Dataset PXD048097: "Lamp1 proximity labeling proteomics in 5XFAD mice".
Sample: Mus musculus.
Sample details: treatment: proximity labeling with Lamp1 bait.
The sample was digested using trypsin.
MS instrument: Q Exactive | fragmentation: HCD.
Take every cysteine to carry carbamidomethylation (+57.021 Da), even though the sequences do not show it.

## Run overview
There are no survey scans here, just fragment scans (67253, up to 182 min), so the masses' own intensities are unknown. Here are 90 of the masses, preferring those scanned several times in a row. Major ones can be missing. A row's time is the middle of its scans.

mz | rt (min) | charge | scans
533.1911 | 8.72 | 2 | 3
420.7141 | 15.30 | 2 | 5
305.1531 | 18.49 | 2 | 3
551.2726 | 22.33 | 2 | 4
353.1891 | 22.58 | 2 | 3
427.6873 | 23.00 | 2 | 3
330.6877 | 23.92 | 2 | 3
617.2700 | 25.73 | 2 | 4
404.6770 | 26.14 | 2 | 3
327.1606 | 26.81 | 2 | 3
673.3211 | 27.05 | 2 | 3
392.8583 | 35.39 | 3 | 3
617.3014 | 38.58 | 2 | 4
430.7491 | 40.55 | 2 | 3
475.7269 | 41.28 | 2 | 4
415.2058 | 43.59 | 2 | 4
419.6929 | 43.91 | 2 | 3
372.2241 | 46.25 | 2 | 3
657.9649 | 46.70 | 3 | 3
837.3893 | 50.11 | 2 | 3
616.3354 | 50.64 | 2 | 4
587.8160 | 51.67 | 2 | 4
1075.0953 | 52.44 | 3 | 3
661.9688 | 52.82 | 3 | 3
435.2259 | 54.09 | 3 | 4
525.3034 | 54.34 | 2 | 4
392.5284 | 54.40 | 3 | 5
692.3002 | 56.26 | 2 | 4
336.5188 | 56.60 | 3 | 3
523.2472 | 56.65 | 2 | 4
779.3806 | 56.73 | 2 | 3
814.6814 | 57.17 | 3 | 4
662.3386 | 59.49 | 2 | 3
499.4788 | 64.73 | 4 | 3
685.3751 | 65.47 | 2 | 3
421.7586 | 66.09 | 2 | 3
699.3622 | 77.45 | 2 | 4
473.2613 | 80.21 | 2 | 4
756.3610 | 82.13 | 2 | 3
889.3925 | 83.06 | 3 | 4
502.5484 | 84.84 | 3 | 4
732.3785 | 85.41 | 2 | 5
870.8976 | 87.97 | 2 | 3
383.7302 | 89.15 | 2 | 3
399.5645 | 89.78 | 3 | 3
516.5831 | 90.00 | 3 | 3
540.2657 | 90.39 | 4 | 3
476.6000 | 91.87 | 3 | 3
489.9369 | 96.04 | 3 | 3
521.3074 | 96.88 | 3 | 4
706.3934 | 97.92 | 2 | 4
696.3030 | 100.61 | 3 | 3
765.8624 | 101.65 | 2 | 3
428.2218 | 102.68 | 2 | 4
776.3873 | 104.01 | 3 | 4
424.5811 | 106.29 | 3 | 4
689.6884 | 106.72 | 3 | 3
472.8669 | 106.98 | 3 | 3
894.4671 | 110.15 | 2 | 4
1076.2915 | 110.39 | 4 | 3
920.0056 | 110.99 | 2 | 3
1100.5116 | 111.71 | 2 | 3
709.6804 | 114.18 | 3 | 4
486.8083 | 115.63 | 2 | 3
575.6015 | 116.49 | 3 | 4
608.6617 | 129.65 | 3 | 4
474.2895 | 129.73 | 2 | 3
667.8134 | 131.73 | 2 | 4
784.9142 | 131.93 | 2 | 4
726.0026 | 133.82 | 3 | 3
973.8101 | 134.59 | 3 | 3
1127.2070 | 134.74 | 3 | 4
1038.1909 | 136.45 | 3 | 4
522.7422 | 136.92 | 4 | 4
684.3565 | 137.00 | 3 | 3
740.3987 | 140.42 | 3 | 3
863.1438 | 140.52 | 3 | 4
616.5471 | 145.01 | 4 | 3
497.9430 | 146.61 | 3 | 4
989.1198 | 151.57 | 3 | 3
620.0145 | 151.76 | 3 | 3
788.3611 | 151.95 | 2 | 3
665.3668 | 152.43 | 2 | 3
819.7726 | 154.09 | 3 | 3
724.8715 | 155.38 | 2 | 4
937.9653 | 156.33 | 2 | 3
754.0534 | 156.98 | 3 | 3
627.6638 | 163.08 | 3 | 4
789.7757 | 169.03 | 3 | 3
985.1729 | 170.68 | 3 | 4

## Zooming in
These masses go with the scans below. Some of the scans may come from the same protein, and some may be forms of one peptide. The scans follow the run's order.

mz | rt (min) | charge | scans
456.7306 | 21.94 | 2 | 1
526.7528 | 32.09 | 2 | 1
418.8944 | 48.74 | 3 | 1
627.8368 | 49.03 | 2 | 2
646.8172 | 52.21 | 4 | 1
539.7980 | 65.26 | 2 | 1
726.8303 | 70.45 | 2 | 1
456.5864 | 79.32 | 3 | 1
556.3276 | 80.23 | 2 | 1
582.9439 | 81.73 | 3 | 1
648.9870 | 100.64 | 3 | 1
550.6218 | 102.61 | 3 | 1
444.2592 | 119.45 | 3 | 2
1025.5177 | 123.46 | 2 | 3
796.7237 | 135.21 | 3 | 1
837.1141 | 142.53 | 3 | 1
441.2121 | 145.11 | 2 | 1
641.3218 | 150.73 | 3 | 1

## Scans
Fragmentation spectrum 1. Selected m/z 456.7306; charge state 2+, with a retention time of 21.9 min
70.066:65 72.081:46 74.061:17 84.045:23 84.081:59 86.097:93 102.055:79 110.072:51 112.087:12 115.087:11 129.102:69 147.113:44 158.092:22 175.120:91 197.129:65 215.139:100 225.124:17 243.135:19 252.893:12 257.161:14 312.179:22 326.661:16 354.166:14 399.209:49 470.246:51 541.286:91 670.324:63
First choice: ELEAASHR
Assignment confidence: 99%
Fragment annotation: 84.045 [imm E-H2O], 86.097 [imm L/I], 102.055 [a1], 110.072 [imm H], 112.087 [imm R-NH3], 158.092 [y1-NH3], 175.120 [y1], 215.139 [a2], 225.124 [b2-H2O], 243.135 [b2], 312.179 [y2], 326.661 [y6-H2O++], 354.166 [b3-H2O], 399.209 [y3], 470.246 [y4], 541.286 [y5], 670.324 [y6]

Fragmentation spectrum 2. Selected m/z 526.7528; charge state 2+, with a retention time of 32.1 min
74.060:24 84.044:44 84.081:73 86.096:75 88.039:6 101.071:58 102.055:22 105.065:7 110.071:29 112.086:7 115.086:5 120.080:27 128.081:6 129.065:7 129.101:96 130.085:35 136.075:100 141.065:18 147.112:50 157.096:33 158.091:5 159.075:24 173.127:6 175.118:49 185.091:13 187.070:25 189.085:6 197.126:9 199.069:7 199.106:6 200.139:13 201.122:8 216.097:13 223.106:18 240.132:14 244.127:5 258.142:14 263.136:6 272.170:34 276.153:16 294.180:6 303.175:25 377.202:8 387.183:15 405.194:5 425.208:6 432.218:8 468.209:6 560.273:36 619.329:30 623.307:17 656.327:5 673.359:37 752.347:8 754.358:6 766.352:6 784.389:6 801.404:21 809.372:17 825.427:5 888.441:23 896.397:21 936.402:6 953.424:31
First choice: VGSGENNTFK
Assignment confidence: 99%
Fragment annotation: 74.060 [imm T], 84.044 [imm E-H2O], 84.081 [imm K-NH3], 102.055 [imm E], 120.080 [imm F], 129.101 [a2], 130.085 [y1-NH3], 147.112 [y1], 157.096 [b2], 244.127 [b3], 294.180 [y2], 405.194 [y7++], 468.209 [y9-H2O++], 623.307 [y5], 752.347 [y6], 809.372 [y7], 896.397 [y8], 936.402 [y9-NH3], 953.424 [y9]

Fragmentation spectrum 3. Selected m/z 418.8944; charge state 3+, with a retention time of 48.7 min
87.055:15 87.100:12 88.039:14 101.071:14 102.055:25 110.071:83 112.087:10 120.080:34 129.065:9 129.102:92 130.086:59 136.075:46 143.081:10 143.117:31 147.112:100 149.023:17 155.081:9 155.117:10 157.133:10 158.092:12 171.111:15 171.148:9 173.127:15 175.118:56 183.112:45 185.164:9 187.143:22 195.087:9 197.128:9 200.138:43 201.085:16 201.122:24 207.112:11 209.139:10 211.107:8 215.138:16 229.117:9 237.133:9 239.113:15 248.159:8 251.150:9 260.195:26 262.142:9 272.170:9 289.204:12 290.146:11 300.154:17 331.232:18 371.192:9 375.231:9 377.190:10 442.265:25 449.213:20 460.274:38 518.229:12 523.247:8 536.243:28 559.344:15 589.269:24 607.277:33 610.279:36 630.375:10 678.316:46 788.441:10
First choice: EVTHSAAVEALK
Assignment confidence: 99%
Fragment annotation: 102.055 [a1], 110.071 [imm H], 129.102 [y1-H2O], 130.086 [y1-NH3], 143.081 [int. AA], 143.117 [int. AV-CO], 147.112 [y1], 171.111 [int. AV], 201.085 [int. EA], 201.122 [a2], 211.107 [b2-H2O], 229.117 [b2], 239.113 [int. TH], 260.195 [y2], 300.154 [int. AVE], 331.232 [y3], 371.192 [int. AAVE], 442.265 [y4-H2O], 449.213 [b4-H2O], 460.274 [y4], 536.243 [b5-H2O], 559.344 [y5], 607.277 [b6-H2O], 630.375 [y6], 678.316 [b7-H2O], 788.441 [y8]

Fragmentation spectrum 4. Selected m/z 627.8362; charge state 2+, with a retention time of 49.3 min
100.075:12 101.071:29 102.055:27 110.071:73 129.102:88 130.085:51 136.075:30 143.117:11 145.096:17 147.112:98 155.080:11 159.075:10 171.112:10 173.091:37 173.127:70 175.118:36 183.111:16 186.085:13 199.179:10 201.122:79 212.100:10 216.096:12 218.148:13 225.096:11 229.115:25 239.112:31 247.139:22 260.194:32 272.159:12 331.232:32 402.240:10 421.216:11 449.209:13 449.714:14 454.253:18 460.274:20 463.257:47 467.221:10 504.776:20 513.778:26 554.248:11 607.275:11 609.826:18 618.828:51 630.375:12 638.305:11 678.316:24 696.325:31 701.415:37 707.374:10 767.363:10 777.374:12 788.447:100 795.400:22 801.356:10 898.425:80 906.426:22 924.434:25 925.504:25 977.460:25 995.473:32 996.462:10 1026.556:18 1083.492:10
Same neutral mass as scan 3, at another charge. Shared peaks include scan 3's b2, y1, y2, y3, y4, y6 and y8.
First choice: EVTHSAAVEALK
Assignment confidence: 99%
Fragment annotation: 102.055 [a1], 110.071 [imm H], 129.102 [y1-H2O], 130.085 [y1-NH3], 143.117 [int. AV-CO], 147.112 [y1], 159.075 [int. SA], 171.112 [int. AV], 201.122 [a2], 225.096 [int. HS], 229.115 [b2], 239.112 [int. TH], 260.194 [y2], 331.232 [y3], 449.209 [b4-H2O], 454.253 [y9-H2O++], 460.274 [y4], 463.257 [y9++], 467.221 [b4], 504.776 [y10-H2O++], 513.778 [y10++], 554.248 [b5], 607.275 [b6-H2O], 618.828 [p-H2O++], 630.375 [y6], 678.316 [b7-H2O], 696.325 [b7], 701.415 [y7], 777.374 [b8-H2O], 788.447 [y8], 795.400 [b8], 906.426 [b9-H2O], 924.434 [b9], 925.504 [y9], 977.460 [b10-H2O], 995.473 [b10], 1026.556 [y10]

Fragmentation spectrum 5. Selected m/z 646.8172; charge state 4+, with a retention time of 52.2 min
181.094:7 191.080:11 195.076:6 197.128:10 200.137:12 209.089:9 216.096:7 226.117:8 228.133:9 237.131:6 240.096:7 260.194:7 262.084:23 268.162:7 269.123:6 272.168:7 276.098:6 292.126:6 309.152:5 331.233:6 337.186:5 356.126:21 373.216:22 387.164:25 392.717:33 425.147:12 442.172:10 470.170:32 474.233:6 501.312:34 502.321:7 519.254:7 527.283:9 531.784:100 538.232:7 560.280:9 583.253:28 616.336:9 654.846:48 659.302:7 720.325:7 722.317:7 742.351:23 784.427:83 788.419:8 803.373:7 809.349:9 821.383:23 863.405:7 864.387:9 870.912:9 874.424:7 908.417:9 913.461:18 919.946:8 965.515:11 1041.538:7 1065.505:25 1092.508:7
First choice: EPM[Oxidation]NLASQM[Oxidation]NKPGIQEPADKPTR
Assignment confidence: 90%
Fragment annotation: 209.089 [b2-H2O], 268.162 [int. PGI], 356.126 [b3-H2O], 373.216 [y3], 392.717 [y7++], 470.170 [b4-H2O], 501.312 [y4], 583.253 [b5-H2O], 616.336 [y5], 654.846 [y12++], 784.427 [y7], 913.461 [y8], 1041.538 [y9]

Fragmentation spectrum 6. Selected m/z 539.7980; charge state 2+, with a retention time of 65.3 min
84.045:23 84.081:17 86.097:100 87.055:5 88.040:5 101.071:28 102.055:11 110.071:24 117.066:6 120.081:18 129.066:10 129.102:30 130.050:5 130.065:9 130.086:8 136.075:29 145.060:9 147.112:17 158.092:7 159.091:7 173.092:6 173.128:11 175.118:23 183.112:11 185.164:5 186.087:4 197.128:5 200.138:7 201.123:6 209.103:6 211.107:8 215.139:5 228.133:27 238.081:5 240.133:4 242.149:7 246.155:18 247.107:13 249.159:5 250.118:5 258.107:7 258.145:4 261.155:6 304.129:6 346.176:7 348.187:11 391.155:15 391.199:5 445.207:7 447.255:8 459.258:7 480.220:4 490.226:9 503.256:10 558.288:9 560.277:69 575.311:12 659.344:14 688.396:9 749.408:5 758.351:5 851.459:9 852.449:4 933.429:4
First choice: LNYIQVSNK
Assignment confidence: 99%
Fragment annotation: 84.045 [imm Q-NH3], 84.081 [imm K-NH3], 86.097 [imm L/I], 87.055 [imm N], 101.071 [imm Q], 129.102 [y1-H2O], 130.086 [y1-NH3], 136.075 [imm Y], 147.112 [y1], 200.138 [a2], 211.107 [b2-NH3], 228.133 [b2], 261.155 [y2], 348.187 [y3], 391.199 [b3], 447.255 [y4], 558.288 [y5-NH3], 575.311 [y5], 688.396 [y6], 851.459 [y7]

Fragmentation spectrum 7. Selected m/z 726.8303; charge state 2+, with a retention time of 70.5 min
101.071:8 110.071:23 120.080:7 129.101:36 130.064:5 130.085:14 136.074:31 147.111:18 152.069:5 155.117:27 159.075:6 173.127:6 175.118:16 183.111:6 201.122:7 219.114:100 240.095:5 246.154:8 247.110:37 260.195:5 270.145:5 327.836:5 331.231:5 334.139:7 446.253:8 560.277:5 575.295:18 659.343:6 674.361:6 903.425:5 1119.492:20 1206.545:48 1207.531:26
First choice: M[Oxidation]VSSEDNVEDALK
Assignment confidence: 99%
Fragment annotation: 129.101 [y1-H2O], 130.085 [y1-NH3], 147.111 [y1], 183.111 [b2-CH4SO], 219.114 [a2], 247.110 [b2], 260.195 [y2], 270.145 [b3-CH4SO], 331.231 [y3], 334.139 [b3], 446.253 [y4], 575.295 [y5], 674.361 [y6], 903.425 [y8], 1119.492 [y10], 1206.545 [y11]

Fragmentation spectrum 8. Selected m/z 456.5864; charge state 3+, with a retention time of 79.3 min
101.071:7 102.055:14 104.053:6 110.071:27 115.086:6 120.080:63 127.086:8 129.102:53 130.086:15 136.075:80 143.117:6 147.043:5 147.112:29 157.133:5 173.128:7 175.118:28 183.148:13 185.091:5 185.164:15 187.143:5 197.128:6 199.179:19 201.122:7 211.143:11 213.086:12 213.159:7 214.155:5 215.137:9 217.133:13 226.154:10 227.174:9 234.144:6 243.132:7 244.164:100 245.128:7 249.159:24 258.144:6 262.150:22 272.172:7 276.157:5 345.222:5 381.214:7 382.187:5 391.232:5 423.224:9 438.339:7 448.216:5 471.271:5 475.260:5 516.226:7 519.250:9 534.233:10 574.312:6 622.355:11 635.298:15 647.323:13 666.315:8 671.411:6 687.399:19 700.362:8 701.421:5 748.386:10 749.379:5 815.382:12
First choice: AKPLPDVLEEEK
Assignment confidence: 90%
Fragment annotation: 102.055 [imm E], 129.102 [y1-H2O], 130.086 [y1-NH3], 147.112 [y1], 197.128 [b4-NH3++], 258.144 [y2-H2O], 276.157 [y2], 516.226 [y4-H2O], 534.233 [y4], 622.355 [b6], 647.323 [y5]

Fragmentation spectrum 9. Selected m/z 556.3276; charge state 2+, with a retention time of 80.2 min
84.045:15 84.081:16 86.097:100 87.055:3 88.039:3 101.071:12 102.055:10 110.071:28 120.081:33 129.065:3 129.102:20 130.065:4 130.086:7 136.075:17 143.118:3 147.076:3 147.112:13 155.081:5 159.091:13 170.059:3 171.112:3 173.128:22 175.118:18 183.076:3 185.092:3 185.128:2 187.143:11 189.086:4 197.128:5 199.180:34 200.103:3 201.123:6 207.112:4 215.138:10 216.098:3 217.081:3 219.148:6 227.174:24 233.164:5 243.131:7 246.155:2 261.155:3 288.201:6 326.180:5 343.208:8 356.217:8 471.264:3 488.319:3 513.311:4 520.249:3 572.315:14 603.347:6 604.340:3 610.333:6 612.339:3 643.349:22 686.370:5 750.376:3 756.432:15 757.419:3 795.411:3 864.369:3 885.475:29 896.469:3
First choice: LLELATQPAR
Assignment confidence: 99%
Fragment annotation: 84.045 [imm E-H2O], 86.097 [imm L/I], 101.071 [imm Q], 102.055 [imm E], 175.118 [y1], 185.128 [int. LA], 199.180 [a2], 215.138 [int. LE-CO], 227.174 [b2], 243.131 [int. LE], 246.155 [y2], 326.180 [y3-NH3], 343.208 [y3], 356.217 [b3], 471.264 [y4], 572.315 [y5], 643.349 [y6], 756.432 [y7], 885.475 [y8]

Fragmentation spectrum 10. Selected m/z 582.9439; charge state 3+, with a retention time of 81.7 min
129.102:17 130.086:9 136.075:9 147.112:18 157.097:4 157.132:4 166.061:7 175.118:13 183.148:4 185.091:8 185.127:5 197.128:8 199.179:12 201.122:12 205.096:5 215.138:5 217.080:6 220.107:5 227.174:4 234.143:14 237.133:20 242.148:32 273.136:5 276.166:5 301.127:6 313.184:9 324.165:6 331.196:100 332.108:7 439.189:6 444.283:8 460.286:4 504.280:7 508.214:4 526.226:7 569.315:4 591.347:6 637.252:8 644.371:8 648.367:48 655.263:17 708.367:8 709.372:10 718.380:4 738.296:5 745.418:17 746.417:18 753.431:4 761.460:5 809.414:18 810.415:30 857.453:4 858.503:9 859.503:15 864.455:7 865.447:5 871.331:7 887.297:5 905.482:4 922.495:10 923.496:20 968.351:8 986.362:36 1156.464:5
First choice: VHSDSETDDIGFIPSK
Assignment confidence: 99%
Fragment annotation: 129.102 [y1-H2O], 130.086 [y1-NH3], 147.112 [y1], 157.097 [y3-H2O++], 185.091 [int. PS], 205.096 [int. GF], 217.080 [int. SE], 234.143 [y2], 237.133 [b2], 313.184 [y3-H2O], 324.165 [b3], 331.196 [y3], 332.108 [int. DSE], 439.189 [b4], 444.283 [y4], 508.214 [b5-H2O], 526.226 [b5], 591.347 [y5], 637.252 [b6-H2O], 648.367 [y6], 655.263 [b6], 738.296 [b7-H2O], 761.460 [y7], 871.331 [b8], 968.351 [b9-H2O], 986.362 [b9], 1156.464 [b11]
Further peaks fit a co-eluting peptide: GAILTTM[Oxidation]LATR, charge 2, m/z 582.33; its peaks: 175.118 [y1], 242.148 [b3], 276.166 [y2], 460.286 [y4], 708.367 [y6], 809.414 [y7], 922.495 [y8]

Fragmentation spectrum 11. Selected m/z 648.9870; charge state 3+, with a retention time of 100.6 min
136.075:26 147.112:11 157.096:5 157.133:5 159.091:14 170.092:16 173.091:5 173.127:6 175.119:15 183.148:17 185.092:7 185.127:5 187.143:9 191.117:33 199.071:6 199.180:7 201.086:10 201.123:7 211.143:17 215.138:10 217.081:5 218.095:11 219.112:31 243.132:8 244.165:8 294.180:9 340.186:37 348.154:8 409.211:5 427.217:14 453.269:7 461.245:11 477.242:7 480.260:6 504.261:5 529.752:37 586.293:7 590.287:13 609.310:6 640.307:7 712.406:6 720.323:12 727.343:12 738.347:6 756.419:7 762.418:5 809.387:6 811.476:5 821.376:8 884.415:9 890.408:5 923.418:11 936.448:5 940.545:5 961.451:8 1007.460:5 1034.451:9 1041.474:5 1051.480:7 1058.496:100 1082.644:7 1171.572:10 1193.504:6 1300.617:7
First choice: FAESPLEIPAYHEGASAR
Assignment confidence: 99%
Fragment annotation: 136.075 [imm Y], 157.096 [int. SP-CO], 173.091 [int. AE-CO], 175.119 [y1], 183.148 [int. PL-CO], 185.092 [int. SP], 191.117 [a2], 199.071 [int. ES-H2O], 201.086 [int. AE], 211.143 [int. PL], 215.138 [int. LE-CO], 217.081 [int. ES], 219.112 [b2], 243.132 [int. LE], 340.186 [int. PLE], 348.154 [b3], 427.217 [int. ESPL], 453.269 [int. PLEI], 461.245 [y5], 529.752 [y10++], 586.293 [y11++], 590.287 [y6], 727.343 [y7], 890.408 [y8], 961.451 [y9], 1041.474 [y10-NH3], 1058.496 [y10], 1171.572 [y11], 1300.617 [y12]
Further peaks fit a co-eluting peptide: NMQNAEEWFK, charge 2, m/z 648.79; its peaks: 147.112 [y1], 294.180 [y2], 480.260 [y3], 738.347 [y5], 923.418 [y7], 1051.480 [y8]

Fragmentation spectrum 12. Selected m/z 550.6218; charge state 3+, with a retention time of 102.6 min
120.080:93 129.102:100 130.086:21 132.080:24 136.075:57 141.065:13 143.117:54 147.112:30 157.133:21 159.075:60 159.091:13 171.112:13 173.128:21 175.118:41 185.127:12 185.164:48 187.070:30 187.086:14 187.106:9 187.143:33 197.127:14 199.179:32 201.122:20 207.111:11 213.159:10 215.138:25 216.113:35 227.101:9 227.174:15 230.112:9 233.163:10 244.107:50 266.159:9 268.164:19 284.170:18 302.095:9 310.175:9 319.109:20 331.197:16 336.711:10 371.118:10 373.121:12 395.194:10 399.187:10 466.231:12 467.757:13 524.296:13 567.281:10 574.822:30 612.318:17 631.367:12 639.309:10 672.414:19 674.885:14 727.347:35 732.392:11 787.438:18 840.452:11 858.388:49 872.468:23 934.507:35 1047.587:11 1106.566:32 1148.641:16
First choice: DADSITLFDVQQK[Methyl]R
Assignment confidence: 85%
Fragment annotation: 120.080 [imm F], 159.075 [a2], 175.118 [y1], 187.070 [b2], 302.095 [b3], 336.711 [y5++], 371.118 [b4-H2O], 467.757 [y7++], 524.296 [y8++], 574.822 [y9++], 631.367 [y10++], 672.414 [y5], 674.885 [y11++], 732.392 [y12++], 787.438 [y6], 934.507 [y7], 1047.587 [y8], 1148.641 [y9]

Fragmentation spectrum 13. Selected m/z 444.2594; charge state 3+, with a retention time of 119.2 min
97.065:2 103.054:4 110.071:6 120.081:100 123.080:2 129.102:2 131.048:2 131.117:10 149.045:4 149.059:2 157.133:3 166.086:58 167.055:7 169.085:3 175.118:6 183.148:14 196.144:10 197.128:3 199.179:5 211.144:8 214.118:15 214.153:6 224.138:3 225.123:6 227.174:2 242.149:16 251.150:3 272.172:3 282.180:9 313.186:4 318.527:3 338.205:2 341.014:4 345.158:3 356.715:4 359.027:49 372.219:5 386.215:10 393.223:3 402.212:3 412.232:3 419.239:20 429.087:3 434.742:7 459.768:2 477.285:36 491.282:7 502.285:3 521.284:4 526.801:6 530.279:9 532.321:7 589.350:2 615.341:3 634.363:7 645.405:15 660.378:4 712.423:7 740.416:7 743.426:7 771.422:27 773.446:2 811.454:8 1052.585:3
First choice: LQAAHLHPIAIF
Assignment confidence: 99%
Fragment annotation: 110.071 [imm H], 120.081 [imm F], 166.086 [y1], 183.148 [int. PI-CO], 211.144 [int. PI], 214.153 [a2], 224.138 [b2-H2O], 225.123 [b2-NH3], 242.149 [b2], 251.150 [int. HL], 282.180 [int. PIA], 313.186 [b3], 386.215 [b7++], 393.223 [int. AAHL], 419.239 [int. HPIA], 434.742 [b8++], 491.282 [b9++], 521.284 [b5], 526.801 [b10++], 634.363 [b6], 743.426 [a7], 771.422 [b7]

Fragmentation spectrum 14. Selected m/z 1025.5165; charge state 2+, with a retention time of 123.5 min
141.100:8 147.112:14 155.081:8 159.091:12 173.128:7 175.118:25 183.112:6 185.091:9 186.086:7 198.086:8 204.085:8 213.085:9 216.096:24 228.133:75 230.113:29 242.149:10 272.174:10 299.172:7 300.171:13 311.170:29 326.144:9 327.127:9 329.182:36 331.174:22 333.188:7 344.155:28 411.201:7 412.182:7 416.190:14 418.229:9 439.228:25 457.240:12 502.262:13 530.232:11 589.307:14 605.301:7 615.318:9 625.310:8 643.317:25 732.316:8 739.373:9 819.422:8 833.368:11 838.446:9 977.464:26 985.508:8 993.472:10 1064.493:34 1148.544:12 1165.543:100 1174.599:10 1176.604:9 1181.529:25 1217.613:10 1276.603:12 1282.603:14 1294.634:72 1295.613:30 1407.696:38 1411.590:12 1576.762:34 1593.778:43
First choice: none found

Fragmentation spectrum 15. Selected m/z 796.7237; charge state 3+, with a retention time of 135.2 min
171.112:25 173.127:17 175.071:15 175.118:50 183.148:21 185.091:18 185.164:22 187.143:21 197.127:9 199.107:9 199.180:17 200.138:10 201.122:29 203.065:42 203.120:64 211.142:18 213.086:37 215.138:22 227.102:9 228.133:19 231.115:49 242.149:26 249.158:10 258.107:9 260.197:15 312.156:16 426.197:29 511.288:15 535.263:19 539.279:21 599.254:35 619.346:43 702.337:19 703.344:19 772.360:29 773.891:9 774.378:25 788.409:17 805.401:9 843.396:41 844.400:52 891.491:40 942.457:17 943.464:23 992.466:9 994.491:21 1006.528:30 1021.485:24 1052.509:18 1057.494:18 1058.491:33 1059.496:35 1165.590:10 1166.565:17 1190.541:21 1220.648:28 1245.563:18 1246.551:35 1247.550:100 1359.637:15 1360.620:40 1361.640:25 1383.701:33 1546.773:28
First choice: SDTPDVNIYYTLDGSKPDFLK
Assignment confidence: 90%
Fragment annotation: 175.071 [a2], 203.065 [b2], 260.197 [y2], 619.346 [y5], 773.891 [y13++], 891.491 [y8], 1006.528 [y9], 1220.648 [y11], 1383.701 [y12], 1546.773 [y13]

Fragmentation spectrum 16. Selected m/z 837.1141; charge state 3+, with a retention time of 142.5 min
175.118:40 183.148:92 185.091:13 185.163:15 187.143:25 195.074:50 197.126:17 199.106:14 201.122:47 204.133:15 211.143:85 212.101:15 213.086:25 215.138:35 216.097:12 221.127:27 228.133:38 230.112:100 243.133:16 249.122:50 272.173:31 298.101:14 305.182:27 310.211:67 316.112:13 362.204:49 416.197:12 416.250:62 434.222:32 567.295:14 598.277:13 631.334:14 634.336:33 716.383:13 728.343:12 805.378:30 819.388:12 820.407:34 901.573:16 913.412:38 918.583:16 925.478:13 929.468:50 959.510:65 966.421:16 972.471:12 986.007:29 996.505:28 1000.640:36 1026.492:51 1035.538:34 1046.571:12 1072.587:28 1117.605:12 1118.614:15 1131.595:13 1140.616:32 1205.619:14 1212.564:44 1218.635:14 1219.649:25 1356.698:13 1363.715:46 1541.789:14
First choice: TQPIVLGTASADHTALLWSIETGK
Assignment confidence: 99%
Fragment annotation: 204.133 [y2], 212.101 [b2-H2O], 213.086 [b2-NH3], 230.112 [b2], 305.182 [y3], 310.211 [int. PIV], 434.222 [y4], 634.336 [y6], 820.407 [y7], 929.468 [y18++], 986.007 [y19++], 1035.538 [y20++], 1046.571 [y9], 1117.605 [y10], 1118.614 [y10 13C], 1131.595 [y22-H2O++], 1140.616 [y22++], 1541.789 [y14]
Further peaks fit a co-eluting peptide: TPIGSFLGSLASQPATK, charge 2, m/z 837.96; its peaks: 199.106 [b2], 416.250 [y4], 631.334 [y6], 959.510 [y10], 1072.587 [y11], 1363.715 [y14]

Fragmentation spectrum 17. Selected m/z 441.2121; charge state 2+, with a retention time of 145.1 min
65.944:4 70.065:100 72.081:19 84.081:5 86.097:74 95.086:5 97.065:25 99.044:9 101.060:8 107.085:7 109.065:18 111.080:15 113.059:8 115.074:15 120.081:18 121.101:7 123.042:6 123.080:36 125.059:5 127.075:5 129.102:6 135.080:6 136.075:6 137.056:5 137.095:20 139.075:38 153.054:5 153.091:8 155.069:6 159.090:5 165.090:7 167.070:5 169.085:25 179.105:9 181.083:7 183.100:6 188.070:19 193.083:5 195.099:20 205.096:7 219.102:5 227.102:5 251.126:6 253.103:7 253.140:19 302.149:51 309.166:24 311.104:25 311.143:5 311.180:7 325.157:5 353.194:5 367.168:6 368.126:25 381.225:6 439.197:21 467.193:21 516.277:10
First choice: M[Oxidation]YGVLPW
Assignment confidence: 98%
Fragment annotation: 70.065 [imm P], 72.081 [imm V], 86.097 [imm L/I], 136.075 [imm Y], 159.090 [imm W], 205.096 [y1], 302.149 [y2], 311.104 [b2], 368.126 [b3], 439.197 [a4], 467.193 [b4], 516.277 [b5-CH4SO]

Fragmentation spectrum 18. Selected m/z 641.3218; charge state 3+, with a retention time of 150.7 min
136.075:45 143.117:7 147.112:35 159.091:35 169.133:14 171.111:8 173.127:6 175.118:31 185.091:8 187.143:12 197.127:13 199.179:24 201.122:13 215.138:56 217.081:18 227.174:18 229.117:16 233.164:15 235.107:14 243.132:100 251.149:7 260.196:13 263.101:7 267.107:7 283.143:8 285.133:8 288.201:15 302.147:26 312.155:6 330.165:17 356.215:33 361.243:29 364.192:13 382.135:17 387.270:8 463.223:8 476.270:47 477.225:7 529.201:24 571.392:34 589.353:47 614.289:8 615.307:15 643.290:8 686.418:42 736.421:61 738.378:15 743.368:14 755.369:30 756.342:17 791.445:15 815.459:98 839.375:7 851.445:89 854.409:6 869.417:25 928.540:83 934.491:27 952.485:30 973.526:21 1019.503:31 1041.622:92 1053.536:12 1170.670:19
First choice: LN[Deamidated]EHFLNTTDFLDTIK
Assignment confidence: 95%
Fragment annotation: 147.112 [y1], 201.122 [a2], 229.117 [b2], 260.196 [y2], 330.165 [a3], 361.243 [y3], 382.135 [int. N[Deamidated]EH], 476.270 [y4], 477.225 [b8-NH3++], 529.201 [int. N[Deamidated]EHF], 589.353 [y5], 736.421 [y6], 755.369 [b6], 851.445 [y7], 869.417 [b7], 934.491 [y8-H2O], 1053.536 [y9]

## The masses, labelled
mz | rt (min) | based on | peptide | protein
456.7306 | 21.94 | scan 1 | ELEAASHR | Dzank1
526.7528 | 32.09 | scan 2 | VGSGENNTFK | Dzank1
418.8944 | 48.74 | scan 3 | EVTHSAAVEALK | Dlg4
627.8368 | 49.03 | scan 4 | EVTHSAAVEALK | Dlg4
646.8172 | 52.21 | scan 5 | EPM[Oxidation]NLASQM[Oxidation]NKPGIQEPADKPTR | Scai
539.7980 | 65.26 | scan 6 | LNYIQVSNK | Dzank1
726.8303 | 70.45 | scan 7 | M[Oxidation]VSSEDNVEDALK | Dzank1
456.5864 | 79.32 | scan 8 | AKPLPDVLEEEK | Tmem192
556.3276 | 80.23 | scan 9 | LLELATQPAR | Tmem192
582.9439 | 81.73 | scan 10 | VHSDSETDDIGFIPSK | Dlg4
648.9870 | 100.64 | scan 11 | FAESPLEIPAYHEGASAR | Dzank1
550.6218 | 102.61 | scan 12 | DADSITLFDVQQK[Methyl]R | Copa
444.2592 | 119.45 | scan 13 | LQAAHLHPIAIF | Dlg4
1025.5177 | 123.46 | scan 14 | unknown | -
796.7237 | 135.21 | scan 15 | SDTPDVNIYYTLDGSKPDFLK | Dzank1
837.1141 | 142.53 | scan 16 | TQPIVLGTASADHTALLWSIETGK | Wdr37
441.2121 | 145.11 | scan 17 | M[Oxidation]YGVLPW | Plp1
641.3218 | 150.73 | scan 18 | LN[Deamidated]EHFLNTTDFLDTIK | Idh2

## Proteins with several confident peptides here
- Scans 1, 2, 6, 7, 11 and 15: 6 peptides of Double zinc ribbon and ankyrin repeat-containing protein 1 (Dzank1, Q8C008). These scans cover residues 36-56, 58-67, 109-121, 176-193, 476-483 and 555-563 of its 778 residues.
- Scans 3, 4, 10 and 13: 3 peptides of Disks large homolog 4 (Dlg4, Q62108). These scans cover residues 127-138, 476-491 and 638-649 of its 724 residues.
- Scans 8 and 9: 2 peptides of Transmembrane protein 192 (Tmem192, Q9CXT7). These scans cover residues 200-211 and 256-265 of its 266 residues.